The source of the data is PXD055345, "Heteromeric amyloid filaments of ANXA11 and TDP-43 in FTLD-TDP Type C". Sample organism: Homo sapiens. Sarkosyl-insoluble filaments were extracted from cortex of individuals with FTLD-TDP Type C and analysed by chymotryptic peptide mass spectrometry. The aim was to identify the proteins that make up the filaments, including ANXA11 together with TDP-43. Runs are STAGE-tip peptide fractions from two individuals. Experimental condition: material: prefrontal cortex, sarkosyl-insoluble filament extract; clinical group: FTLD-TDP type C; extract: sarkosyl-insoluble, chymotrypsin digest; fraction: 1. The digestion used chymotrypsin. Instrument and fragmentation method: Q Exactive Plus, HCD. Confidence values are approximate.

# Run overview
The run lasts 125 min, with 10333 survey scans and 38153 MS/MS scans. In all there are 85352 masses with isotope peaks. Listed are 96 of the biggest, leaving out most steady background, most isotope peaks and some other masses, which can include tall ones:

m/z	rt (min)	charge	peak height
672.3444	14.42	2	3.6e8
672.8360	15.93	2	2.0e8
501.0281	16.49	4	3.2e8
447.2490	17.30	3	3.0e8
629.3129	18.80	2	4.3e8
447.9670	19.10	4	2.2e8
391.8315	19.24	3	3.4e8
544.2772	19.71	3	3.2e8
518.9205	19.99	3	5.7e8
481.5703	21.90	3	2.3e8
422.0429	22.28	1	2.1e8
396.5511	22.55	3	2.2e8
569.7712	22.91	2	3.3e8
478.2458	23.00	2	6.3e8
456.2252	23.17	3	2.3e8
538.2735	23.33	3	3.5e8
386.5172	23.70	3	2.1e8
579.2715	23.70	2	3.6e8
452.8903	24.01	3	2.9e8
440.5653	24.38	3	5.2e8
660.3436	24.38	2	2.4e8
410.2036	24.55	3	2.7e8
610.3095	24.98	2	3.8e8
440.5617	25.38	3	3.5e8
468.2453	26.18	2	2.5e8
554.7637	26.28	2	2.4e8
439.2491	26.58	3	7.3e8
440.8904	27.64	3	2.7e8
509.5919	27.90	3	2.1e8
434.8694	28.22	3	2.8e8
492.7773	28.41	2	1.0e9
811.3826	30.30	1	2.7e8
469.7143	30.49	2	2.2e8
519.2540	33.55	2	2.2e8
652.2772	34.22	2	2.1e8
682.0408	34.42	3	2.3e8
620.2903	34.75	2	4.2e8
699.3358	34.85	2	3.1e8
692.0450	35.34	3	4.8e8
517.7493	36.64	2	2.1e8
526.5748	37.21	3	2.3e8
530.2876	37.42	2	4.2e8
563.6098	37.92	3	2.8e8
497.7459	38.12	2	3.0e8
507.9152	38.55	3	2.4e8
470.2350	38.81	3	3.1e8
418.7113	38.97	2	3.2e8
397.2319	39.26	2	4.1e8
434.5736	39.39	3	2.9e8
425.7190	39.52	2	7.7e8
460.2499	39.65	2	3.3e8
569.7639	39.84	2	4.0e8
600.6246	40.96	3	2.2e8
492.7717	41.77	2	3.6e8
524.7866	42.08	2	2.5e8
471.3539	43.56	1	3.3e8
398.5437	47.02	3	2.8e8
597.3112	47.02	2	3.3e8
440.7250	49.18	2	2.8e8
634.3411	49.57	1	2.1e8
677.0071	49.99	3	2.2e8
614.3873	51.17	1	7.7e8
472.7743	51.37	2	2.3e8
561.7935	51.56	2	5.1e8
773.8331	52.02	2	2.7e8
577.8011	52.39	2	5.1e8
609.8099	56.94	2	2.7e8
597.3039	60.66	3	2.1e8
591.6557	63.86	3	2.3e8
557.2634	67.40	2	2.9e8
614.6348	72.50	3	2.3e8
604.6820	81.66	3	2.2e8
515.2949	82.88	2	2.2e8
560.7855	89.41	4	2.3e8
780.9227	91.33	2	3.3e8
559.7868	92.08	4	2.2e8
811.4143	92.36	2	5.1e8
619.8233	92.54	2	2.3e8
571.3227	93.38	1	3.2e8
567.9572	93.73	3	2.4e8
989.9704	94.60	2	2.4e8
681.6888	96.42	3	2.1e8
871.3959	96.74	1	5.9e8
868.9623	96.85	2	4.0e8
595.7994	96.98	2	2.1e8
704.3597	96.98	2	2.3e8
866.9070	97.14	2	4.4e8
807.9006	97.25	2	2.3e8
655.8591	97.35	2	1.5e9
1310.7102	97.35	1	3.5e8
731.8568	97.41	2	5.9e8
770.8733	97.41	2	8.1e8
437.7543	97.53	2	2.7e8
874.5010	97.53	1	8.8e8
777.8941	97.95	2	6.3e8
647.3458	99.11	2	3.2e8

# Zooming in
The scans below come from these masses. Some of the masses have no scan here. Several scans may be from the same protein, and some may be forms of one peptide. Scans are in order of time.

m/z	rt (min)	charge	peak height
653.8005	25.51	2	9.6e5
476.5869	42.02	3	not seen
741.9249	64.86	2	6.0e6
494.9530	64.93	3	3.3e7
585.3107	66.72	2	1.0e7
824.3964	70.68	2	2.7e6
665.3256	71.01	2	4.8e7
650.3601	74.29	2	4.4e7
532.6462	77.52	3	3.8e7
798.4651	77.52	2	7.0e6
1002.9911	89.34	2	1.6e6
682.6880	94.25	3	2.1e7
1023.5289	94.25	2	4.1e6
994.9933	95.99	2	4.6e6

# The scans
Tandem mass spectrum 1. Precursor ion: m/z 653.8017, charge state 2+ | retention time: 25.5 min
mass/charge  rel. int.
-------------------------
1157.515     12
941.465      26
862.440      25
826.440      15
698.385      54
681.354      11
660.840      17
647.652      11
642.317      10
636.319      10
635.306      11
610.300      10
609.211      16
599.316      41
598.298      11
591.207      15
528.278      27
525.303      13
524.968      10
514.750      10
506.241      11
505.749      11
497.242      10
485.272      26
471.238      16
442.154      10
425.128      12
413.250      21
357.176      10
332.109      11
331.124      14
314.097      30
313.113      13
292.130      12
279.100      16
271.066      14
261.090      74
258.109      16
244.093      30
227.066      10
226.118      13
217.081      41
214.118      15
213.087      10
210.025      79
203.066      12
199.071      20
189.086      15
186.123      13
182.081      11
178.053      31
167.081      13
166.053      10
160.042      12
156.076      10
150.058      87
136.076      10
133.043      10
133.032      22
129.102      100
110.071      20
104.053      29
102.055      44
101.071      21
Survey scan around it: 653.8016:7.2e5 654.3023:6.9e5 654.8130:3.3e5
Fragment annotation: 150.06 -> y1 +M, 279.10 -> y2 +E, 609.21 -> y5 +QDS, 214.12 -> b2 +VN, 413.25 -> b4 +KA, 528.28 -> b5 +D, 599.32 -> b6 +A, 698.39 -> b7 +V, 826.44 -> b8 +Q, 941.47 -> b9 +D, 471.24 -> b9(2+), 514.75 -> b10(2+) +S, 261.09 -> y2-H2O, 591.21 -> y5-H2O, 681.35 -> b7-NH3, 505.75 -> b10-H2O(2+), 506.24 -> b10-NH3(2+), 186.12 -> a2, 258.11 -> int. ADA, 313.11 -> int. QDS-H2O, 314.10 -> int. DSE-H2O, 331.12 -> int. QDS, 332.11 -> int. DSE, 357.18 -> int. ADAV, 101.07 -> imm Q, 102.06 -> imm E, 104.05 -> imm M
Proposed peptide: VNKADAVQDSEM
Est. probability: 99%

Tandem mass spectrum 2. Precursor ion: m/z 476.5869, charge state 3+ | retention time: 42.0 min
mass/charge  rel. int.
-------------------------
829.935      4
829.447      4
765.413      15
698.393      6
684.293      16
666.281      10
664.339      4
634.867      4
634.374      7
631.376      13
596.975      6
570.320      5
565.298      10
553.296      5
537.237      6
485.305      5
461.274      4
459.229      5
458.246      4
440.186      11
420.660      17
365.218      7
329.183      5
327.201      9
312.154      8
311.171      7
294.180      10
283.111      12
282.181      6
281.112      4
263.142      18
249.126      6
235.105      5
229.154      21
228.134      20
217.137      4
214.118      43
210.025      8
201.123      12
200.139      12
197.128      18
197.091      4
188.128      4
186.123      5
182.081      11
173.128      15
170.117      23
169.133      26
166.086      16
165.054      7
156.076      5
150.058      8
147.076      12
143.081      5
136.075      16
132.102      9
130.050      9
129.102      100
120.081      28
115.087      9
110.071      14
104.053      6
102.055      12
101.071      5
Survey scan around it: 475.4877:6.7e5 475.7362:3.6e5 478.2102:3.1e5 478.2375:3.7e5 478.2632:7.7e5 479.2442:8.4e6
Fragment annotation: 147.08 -> y1 +Q, 461.27 -> y4 +KSV, 631.38 -> y6 +GL, 684.29 -> b6, 130.05 -> y1-NH3, 228.13 -> y2-H2O, 440.19 -> b4-H2O, 537.24 -> b5-H2O, 666.28 -> b6-H2O, 102.06 -> a1, 101.07 -> imm Q
Proposed peptide: EGRDPELGLKSVQ
Est. probability: 85%
Other candidates: anything else (15%)

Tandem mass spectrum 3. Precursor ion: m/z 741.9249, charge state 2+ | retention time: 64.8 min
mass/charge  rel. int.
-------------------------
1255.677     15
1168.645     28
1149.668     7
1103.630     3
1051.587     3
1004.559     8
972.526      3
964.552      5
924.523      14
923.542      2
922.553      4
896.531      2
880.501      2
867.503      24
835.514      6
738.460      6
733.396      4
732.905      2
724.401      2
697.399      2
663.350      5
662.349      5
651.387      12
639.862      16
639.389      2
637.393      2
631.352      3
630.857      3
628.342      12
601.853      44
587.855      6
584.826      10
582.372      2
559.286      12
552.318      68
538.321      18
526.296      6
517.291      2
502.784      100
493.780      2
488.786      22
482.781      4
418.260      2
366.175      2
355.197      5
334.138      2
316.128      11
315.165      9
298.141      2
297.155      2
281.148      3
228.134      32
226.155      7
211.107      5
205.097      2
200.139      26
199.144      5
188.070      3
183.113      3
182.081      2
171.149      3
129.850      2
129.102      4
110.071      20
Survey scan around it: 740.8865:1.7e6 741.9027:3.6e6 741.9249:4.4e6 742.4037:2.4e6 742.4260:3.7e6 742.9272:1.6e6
Fragment annotation: 182.08 -> y1 +Y, 281.15 -> y2 +V, 582.37 -> b5, 639.39 -> b6 +G, 738.46 -> b7 +V, 867.50 -> b8 +E, 1004.56 -> b9 +H, 502.78 -> b9(2+), 1103.63 -> b10 +V, 552.32 -> b10(2+), 601.85 -> b11(2+) +V, 651.39 -> b12(2+) +V, 493.78 -> b9-H2O(2+), 171.15 -> int. VV-CO, 199.14 -> int. VV, 366.18 -> int. VEH, 110.07 -> imm H
Proposed peptide: LARQIGVEHVVVY
Est. probability: 99%
Probably co-isolated: NLSPVGRVTPKEW, 2+, precursor 741.90. Ions: 205.10 -> y1, 228.13 -> b2, 315.17 -> b3, 334.14 -> y2, 559.29 -> y4, 924.52 -> b9, 972.53 -> y8, 1149.67 -> b11, 1168.65 -> y10, 1255.68 -> y11

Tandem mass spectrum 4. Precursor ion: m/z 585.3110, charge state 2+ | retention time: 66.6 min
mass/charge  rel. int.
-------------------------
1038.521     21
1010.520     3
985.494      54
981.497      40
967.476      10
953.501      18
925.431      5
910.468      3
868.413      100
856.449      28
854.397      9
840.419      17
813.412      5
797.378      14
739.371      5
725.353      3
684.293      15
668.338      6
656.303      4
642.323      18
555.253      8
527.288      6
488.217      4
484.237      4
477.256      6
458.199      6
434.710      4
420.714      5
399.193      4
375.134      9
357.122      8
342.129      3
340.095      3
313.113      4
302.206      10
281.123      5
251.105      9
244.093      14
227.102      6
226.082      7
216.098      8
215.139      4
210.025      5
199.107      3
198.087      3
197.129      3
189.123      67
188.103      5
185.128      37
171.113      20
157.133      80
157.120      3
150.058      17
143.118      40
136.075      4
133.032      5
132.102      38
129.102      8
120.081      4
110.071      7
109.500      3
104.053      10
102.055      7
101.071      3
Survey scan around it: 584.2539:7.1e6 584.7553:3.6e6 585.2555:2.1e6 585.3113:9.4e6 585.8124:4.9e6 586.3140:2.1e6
Fragment annotation: 132.10 -> y1 +L, 189.12 -> y2 +G, 302.21 -> y3 +L, 856.45 -> y8, 985.49 -> y9 +E, 185.13 -> b2 +AL, 527.29 -> b5 +EGR, 642.32 -> b6 +D, 739.37 -> b7 +P, 868.41 -> b8 +E, 434.71 -> b8(2+), 981.50 -> b9 +L, 1038.52 -> b10 +G, 171.11 -> y2-H2O, 967.48 -> y9-H2O, 157.13 -> a2, 840.42 -> a8, 953.50 -> a9, 1010.52 -> a10, 199.11 -> int. PE-CO, 227.10 -> int. PE, 342.13 -> int. DPE, 458.20 -> int. EGRD, 102.06 -> imm E
Proposed peptide: ALEGRDPELGL
Est. probability: 99%

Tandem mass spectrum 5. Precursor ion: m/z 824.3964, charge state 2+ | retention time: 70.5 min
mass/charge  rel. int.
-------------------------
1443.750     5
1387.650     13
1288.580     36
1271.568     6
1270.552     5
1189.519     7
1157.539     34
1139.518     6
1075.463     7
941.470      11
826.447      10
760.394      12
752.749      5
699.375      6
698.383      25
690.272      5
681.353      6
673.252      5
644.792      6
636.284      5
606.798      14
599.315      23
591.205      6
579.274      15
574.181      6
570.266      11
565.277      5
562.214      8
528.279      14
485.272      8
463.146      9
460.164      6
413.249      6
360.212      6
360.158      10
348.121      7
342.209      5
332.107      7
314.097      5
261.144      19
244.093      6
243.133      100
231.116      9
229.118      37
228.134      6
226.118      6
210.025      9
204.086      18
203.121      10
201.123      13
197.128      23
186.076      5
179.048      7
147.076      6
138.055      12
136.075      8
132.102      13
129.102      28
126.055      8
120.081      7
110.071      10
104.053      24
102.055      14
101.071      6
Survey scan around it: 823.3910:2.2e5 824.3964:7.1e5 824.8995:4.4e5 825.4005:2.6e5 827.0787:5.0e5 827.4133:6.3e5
Compared with scan 1, the neutral mass is about 341.19 Da heavier. The peaks in common include scan 1's b4, b5, b6, b7, b8 and b9.
Fragment annotation: 132.10 -> y1 +L, 261.14 -> y2 +E, 360.21 -> y3 +V, 342.21 -> b3 +VNK, 413.25 -> b4 +A, 528.28 -> b5 +D, 599.32 -> b6 +A, 698.38 -> b7 +V, 826.45 -> b8 +Q, 941.47 -> b9 +D, 1157.54 -> b11 +SE, 579.27 -> b11(2+), 1288.58 -> b12 +M, 644.79 -> b12(2+), 1387.65 -> b13 +V, 243.13 -> y2-H2O, 681.35 -> b7-NH3, 1139.52 -> b11-H2O, 570.27 -> b11-H2O(2+), 1271.57 -> b12-NH3, 636.28 -> b12-NH3(2+), 201.12 -> int. VE-CO, 203.12 -> int. MV-CO, 228.13 -> int. VQ, 229.12 -> int. VE, 231.12 -> int. MV, 244.09 -> int. QD, 314.10 -> int. DSE-H2O, 332.11 -> int. DSE, 348.12 -> int. SEM, 360.16 -> int. EMV, 460.16 -> int. QDSE, 463.15 -> int. DSEM, 101.07 -> imm Q, 102.06 -> imm E, 104.05 -> imm M
Proposed peptide: VNKADAVQDSEMVEL
Est. probability: 99%

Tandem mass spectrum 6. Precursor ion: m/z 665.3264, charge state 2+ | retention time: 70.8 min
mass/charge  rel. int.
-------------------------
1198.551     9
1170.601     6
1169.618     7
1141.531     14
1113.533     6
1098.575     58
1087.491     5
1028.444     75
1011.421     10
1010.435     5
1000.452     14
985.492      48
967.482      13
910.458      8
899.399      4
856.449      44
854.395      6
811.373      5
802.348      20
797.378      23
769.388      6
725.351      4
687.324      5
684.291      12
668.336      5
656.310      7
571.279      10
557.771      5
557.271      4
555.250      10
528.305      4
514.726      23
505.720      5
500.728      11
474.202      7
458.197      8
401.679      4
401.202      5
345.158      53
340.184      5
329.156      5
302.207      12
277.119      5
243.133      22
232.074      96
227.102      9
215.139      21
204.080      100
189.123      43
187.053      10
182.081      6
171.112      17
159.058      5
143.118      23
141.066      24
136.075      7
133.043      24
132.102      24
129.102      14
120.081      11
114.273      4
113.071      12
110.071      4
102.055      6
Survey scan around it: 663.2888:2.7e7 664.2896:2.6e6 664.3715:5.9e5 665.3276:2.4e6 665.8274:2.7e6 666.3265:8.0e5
Against scan 4, the neutral mass is about 160.03 Da heavier. Recurring here: scan 4's y1, y2, y3, y8 and y9. Shifted by that mass: that scan's b2 to 345.16 (b3 here), b5 to 687.32 (b6 here), b6 to 802.35 (b7 here), b7 to 899.40 (b8 here), b8 to 1028.44 (b9 here).
Fragment annotation: 132.10 -> y1 +L, 189.12 -> y2 +G, 302.21 -> y3 +L, 528.31 -> y5 +PE, 856.45 -> y8 +GRD, 985.49 -> y9 +E, 1098.58 -> y10 +L, 1169.62 -> y11 +A, 232.07 -> b2 +C[Carbamidomethyl]A, 345.16 -> b3 +L, 474.20 -> b4 +E, 687.32 -> b6 +GR, 802.35 -> b7 +D, 401.68 -> b7(2+), 899.40 -> b8 +P, 1028.44 -> b9 +E, 514.73 -> b9(2+), 1141.53 -> b10 +L, 1198.55 -> b11 +G, 171.11 -> y2-H2O, 967.48 -> y9-H2O, 1010.44 -> b9-H2O, 1011.42 -> b9-NH3, 505.72 -> b9-H2O(2+), 133.04 -> a1, 204.08 -> a2, 1000.45 -> a9, 1113.53 -> a10, 215.14 -> int. LE-CO, 227.10 -> int. PE, 243.13 -> int. LE, 329.16 -> int. GRD, 340.18 -> int. PEL, 458.20 -> int. EGRD, 102.06 -> imm E
Proposed peptide: C[Carbamidomethyl]ALEGRDPELGL
Est. probability: 99%

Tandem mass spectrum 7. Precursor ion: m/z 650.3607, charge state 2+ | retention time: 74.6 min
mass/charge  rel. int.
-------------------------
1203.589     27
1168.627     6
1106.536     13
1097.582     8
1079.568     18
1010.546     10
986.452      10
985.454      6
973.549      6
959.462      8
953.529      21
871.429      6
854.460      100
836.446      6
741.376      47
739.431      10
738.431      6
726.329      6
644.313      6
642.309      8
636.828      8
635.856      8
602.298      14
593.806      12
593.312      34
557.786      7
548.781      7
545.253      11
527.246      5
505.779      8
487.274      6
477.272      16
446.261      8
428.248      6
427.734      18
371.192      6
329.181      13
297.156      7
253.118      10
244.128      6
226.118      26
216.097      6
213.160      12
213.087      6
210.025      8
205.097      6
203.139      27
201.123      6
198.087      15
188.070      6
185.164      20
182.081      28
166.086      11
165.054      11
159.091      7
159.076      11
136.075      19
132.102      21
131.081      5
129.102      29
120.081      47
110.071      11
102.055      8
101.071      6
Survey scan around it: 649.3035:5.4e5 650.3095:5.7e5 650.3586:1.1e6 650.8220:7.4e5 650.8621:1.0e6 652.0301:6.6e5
Fragment annotation: 132.10 -> y1 +L, 203.14 -> y2 +A, 446.26 -> y5 +VGS, 545.25 -> b5, 642.31 -> b6 +P, 741.38 -> b7 +V, 371.19 -> b7(2+), 854.46 -> b8 +I, 427.73 -> b8(2+), 953.53 -> b9 +V, 477.27 -> b9(2+), 1010.55 -> b10 +G, 505.78 -> b10(2+), 1097.58 -> b11 +S, 1168.63 -> b12 +A, 329.18 -> y4-H2O, 428.25 -> y5-H2O, 297.16 -> b3-H2O, 527.25 -> b5-H2O, 836.45 -> b8-H2O, 1079.57 -> b11-H2O, 131.08 -> int. SA-CO, 159.08 -> int. SA, 185.16 -> int. VI-CO, 198.09 -> int. GSA-H2O, 213.16 -> int. VI, 216.10 -> int. GSA, 226.12 -> int. VGS-H2O, 244.13 -> int. VGS, 102.06 -> imm E
Proposed peptide: KGEETPVIVGSAL
Est. probability: 99%

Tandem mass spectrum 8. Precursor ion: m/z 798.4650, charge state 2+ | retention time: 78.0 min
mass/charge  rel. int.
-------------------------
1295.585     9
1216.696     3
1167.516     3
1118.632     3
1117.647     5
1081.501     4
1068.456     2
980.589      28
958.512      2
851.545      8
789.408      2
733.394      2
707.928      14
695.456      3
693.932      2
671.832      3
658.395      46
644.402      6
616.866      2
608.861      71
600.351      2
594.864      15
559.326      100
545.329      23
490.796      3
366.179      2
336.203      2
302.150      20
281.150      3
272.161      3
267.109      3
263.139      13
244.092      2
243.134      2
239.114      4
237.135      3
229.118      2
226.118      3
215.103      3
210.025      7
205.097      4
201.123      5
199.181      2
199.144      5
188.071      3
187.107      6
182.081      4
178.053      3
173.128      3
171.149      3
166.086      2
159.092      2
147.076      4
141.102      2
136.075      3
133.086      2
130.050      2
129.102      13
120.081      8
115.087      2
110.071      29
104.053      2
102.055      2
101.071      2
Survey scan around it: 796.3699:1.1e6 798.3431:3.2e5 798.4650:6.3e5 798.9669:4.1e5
Against scan 3, this peptide measures about 113.08 Da heavier. Shared peaks include that scan's y1 and y2. Shifted by that mass, divided by the ion's charge: scan 3's b5 to 695.46 (b6 here), b7 to 851.55 (b8 here), b8 to 980.59 (b9 here), b9 to 1117.65 (b10 here), b9(2+) to 559.33 (b10(2+) here).
Fragment annotation: 182.08 -> y1 +Y, 281.15 -> y2 +V, 695.46 -> b6, 851.55 -> b8 +GV, 980.59 -> b9 +E, 490.80 -> b9(2+), 1117.65 -> b10 +H, 559.33 -> b10(2+), 608.86 -> b11(2+) +V, 658.40 -> b12(2+) +V, 707.93 -> b13(2+) +V, 263.14 -> y2-H2O, 600.35 -> b11-NH3(2+), 199.18 -> a2, 171.15 -> int. VV-CO, 199.14 -> int. VV, 201.12 -> int. VE-CO, 229.12 -> int. VE, 237.14 -> int. HV, 239.11 -> int. EH-CO, 267.11 -> int. EH, 336.20 -> int. HVV, 366.18 -> int. VEH, 101.07 -> imm Q, 102.06 -> imm E, 110.07 -> imm H, 136.08 -> imm Y
Proposed peptide: LLARQIGVEHVVVY
Est. probability: 99%

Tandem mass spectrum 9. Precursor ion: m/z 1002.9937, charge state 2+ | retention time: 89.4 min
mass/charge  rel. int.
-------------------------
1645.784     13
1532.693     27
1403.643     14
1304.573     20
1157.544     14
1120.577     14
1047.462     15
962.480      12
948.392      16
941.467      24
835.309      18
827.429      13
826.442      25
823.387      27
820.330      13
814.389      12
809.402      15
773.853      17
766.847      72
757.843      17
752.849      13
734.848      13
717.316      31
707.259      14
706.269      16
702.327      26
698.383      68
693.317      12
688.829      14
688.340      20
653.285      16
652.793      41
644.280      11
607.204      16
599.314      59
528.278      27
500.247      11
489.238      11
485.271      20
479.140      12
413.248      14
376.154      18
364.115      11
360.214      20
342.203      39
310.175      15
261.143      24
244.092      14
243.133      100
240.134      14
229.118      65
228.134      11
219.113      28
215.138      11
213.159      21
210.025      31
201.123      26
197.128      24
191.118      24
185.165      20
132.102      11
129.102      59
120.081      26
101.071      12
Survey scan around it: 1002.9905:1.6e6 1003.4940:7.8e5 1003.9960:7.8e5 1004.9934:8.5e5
Against scan 5, the neutral mass is about 357.19 Da heavier. Shared peaks include that scan's b6, b7, b8, b9, b11, y1, y2 and y3. Shifted by that mass, divided by the ion's charge: scan 5's b12 to 1645.78 (b15 here), b12(2+) to 823.39 (b15(2+) here).
Fragment annotation: 132.10 -> y1 +L, 261.14 -> y2 +E, 360.21 -> y3 +V, 413.25 -> b4, 528.28 -> b5 +D, 599.31 -> b6 +A, 698.38 -> b7 +V, 826.44 -> b8 +Q, 941.47 -> b9 +D, 1157.54 -> b11 +SE, 1304.57 -> b12 +M[Oxidation], 652.79 -> b12(2+), 1403.64 -> b13 +V, 702.33 -> b13(2+), 1532.69 -> b14 +E, 766.85 -> b14(2+), 1645.78 -> b15 +L, 823.39 -> b15(2+), 243.13 -> y2-H2O, 342.20 -> y3-H2O, 644.28 -> b12-NH3(2+), 693.32 -> b13-H2O(2+), 757.84 -> b14-H2O(2+), 814.39 -> b15-H2O(2+), 185.17 -> int. LV-CO, 201.12 -> int. VE-CO, 213.16 -> int. LV, 228.13 -> int. VQ, 229.12 -> int. VE, 244.09 -> int. QD, 364.12 -> int. SEM[Oxidation], 376.15 -> int. EM[Oxidation]V, 479.14 -> int. DSEM[Oxidation], 489.24 -> int. M[Oxidation]VEL, 101.07 -> imm Q
Proposed peptide: VNKADAVQDSEM[Oxidation]VELVEL
Est. probability: 99%

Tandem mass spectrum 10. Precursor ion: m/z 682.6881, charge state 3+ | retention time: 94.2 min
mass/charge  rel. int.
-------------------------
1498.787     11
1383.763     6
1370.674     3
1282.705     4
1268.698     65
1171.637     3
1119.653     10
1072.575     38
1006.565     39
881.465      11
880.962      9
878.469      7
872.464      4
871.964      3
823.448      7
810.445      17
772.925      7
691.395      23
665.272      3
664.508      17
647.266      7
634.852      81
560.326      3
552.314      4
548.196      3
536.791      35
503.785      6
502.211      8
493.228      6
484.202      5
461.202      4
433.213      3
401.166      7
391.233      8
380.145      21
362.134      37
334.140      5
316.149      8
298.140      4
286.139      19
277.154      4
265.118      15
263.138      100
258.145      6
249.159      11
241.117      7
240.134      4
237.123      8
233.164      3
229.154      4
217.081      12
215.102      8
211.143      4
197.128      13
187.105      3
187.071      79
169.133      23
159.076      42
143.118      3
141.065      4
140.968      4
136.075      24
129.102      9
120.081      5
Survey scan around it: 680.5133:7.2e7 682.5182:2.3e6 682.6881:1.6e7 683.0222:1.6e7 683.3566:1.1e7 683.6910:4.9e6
Fragment annotation: 263.14 -> y2 +PF, 391.23 -> y3 +K, 1072.58 -> y9, 536.79 -> y9(2+), 1171.64 -> y10 +V, 1268.70 -> y11 +P, 634.85 -> y11(2+), 691.40 -> y12(2+) +I, 772.93 -> y13(2+) +Y, 823.45 -> y14(2+) +T, 880.96 -> y15(2+) +D, 187.07 -> b2 +DA, 286.14 -> b3 +V, 401.17 -> b4 +D, 502.21 -> b5 +T, 665.27 -> b6 +Y, 871.96 -> y15-H2O(2+), 484.20 -> b5-H2O, 647.27 -> b6-H2O, 159.08 -> a2, 258.15 -> a3, 169.13 -> int. PV-CO, 187.11 -> int. VD-CO, 197.13 -> int. PV, 211.14 -> int. IP, 215.10 -> int. VD, 217.08 -> int. DT, 237.12 -> int. TY-CO, 249.16 -> int. YI-CO, 265.12 -> int. TY, 277.15 -> int. YI, 298.14 -> int. VDT-H2O, 316.15 -> int. VDT, 362.13 -> int. DTY-H2O, 380.15 -> int. DTY, 493.23 -> int. DTYI, 120.08 -> imm F, 136.08 -> imm Y, 872.46 -> y15-H2O(2+)+i, 881.47 -> y15(2+)+i
Proposed peptide: DAVDTYIPVPARDLEKPF
Est. probability: 99%

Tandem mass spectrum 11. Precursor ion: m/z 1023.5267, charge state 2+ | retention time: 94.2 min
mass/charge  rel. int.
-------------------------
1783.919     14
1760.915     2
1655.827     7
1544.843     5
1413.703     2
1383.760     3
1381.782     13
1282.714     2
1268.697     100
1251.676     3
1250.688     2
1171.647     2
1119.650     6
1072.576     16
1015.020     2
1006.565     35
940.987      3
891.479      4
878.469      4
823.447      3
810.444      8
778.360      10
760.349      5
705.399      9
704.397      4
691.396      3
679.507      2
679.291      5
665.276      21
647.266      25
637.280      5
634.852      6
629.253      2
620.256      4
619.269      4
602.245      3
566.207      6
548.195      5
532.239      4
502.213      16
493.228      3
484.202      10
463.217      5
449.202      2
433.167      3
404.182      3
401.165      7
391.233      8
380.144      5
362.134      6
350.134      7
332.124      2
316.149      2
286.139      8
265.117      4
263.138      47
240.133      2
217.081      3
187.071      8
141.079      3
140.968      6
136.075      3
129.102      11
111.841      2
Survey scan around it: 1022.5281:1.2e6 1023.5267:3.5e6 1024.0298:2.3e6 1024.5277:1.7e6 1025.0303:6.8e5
Same neutral mass as scan 10, in a different charge state and at about the same time. Recurring here: that scan's y2, y3, y9, y10, y11, y11(2+), y12(2+) and y14(2+).
Fragment annotation: 263.14 -> y2 +PF, 391.23 -> y3 +K, 1072.58 -> y9, 1171.65 -> y10 +V, 1268.70 -> y11 +P, 634.85 -> y11(2+), 1381.78 -> y12 +I, 691.40 -> y12(2+), 1544.84 -> y13 +Y, 823.45 -> y14(2+) +T, 1760.92 -> y15 +D, 187.07 -> b2 +DA, 286.14 -> b3 +V, 401.17 -> b4 +D, 502.21 -> b5 +T, 665.28 -> b6 +Y, 778.36 -> b7 +I, 1413.70 -> b13, 1655.83 -> b15 +LE, 1783.92 -> b16 +K, 940.99 -> b17(2+) +P, 1250.69 -> y11-H2O, 1251.68 -> y11-NH3, 484.20 -> b5-H2O, 647.27 -> b6-H2O, 760.35 -> b7-H2O, 637.28 -> a6, 1015.02 -> prec-NH3(2+), 217.08 -> int. DT, 265.12 -> int. TY, 316.15 -> int. VDT, 362.13 -> int. DTY-H2O, 380.14 -> int. DTY, 493.23 -> int. DTYI, 136.08 -> imm Y
Proposed peptide: DAVDTYIPVPARDLEKPF
Est. probability: 99%

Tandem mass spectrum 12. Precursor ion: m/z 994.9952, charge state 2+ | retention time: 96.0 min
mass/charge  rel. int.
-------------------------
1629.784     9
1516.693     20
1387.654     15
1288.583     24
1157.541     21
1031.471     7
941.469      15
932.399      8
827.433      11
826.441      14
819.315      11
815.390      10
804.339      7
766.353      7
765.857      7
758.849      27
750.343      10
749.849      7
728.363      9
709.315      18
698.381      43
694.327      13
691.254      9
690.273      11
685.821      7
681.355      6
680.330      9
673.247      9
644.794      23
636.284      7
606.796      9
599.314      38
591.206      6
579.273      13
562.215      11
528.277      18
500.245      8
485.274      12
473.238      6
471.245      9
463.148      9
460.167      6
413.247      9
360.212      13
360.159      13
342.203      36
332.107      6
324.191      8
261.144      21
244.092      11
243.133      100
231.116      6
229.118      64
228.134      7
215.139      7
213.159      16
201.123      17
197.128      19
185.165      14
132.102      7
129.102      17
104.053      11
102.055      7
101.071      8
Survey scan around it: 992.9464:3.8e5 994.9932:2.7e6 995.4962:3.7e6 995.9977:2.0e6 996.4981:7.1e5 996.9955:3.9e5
Compared with scan 9, this peptide measures about 16.00 Da lighter. The peaks in common include that scan's b6, b7, b8, b9, b11, y1, y2 and y3. Moved by the same mass, divided by the ion's charge: that scan's b12 to 1288.58, b12(2+) to 644.79, b13 to 1387.65, b13(2+) to 694.33, b14 to 1516.69.
Fragment annotation: 132.10 -> y1 +L, 261.14 -> y2 +E, 360.21 -> y3 +V, 413.25 -> b4, 528.28 -> b5 +D, 599.31 -> b6 +A, 698.38 -> b7 +V, 826.44 -> b8 +Q, 941.47 -> b9 +D, 1157.54 -> b11 +SE, 579.27 -> b11(2+), 1288.58 -> b12 +M, 644.79 -> b12(2+), 1387.65 -> b13 +V, 694.33 -> b13(2+), 1516.69 -> b14 +E, 758.85 -> b14(2+), 1629.78 -> b15 +L, 815.39 -> b15(2+), 243.13 -> y2-H2O, 342.20 -> y3-H2O, 681.36 -> b7-NH3, 636.28 -> b12-NH3(2+), 685.82 -> b13-NH3(2+), 749.85 -> b14-H2O(2+), 750.34 -> b14-NH3(2+), 185.17 -> int. LV-CO, 201.12 -> int. VE-CO, 213.16 -> int. LV, 228.13 -> int. VQ, 229.12 -> int. VE, 231.12 -> int. MV, 244.09 -> int. QD, 332.11 -> int. DSE, 360.16 -> int. EMV, 460.17 -> int. QDSE, 463.15 -> int. DSEM, 471.25 -> int. ELVE, 473.24 -> int. MVEL, 101.07 -> imm Q, 102.06 -> imm E, 104.05 -> imm M
Proposed peptide: VNKADAVQDSEMVELVEL
Est. probability: 99%

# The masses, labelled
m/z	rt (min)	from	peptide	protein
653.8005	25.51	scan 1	VNKADAVQDSEM	TUFM
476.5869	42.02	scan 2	EGRDPELGLKSVQ	TUFM
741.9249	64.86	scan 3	LARQIGVEHVVVY	TUFM
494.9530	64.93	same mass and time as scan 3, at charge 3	LARQIGVEHVVVY	TUFM
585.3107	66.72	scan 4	ALEGRDPELGL	TUFM
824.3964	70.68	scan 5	VNKADAVQDSEMVEL	TUFM
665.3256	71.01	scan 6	C[Carbamidomethyl]ALEGRDPELGL	TUFM
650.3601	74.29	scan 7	KGEETPVIVGSAL	TUFM
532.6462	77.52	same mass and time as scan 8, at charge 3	LLARQIGVEHVVVY	TUFM
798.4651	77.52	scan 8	LLARQIGVEHVVVY	TUFM
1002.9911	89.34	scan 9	VNKADAVQDSEM[Oxidation]VELVEL	TUFM
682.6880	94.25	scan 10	DAVDTYIPVPARDLEKPF	TUFM
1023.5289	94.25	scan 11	DAVDTYIPVPARDLEKPF	TUFM
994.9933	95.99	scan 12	VNKADAVQDSEMVELVEL	TUFM

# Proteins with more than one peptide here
- Scans 1, 2, 3, 4, 5, 6, 7, 8, 9, 10, 11 and 12: 10 peptides of Elongation factor Tu, mitochondrial (TUFM, P49411). These scans cover residues 169-200, 212-240 and 244-261 of its 455 residues.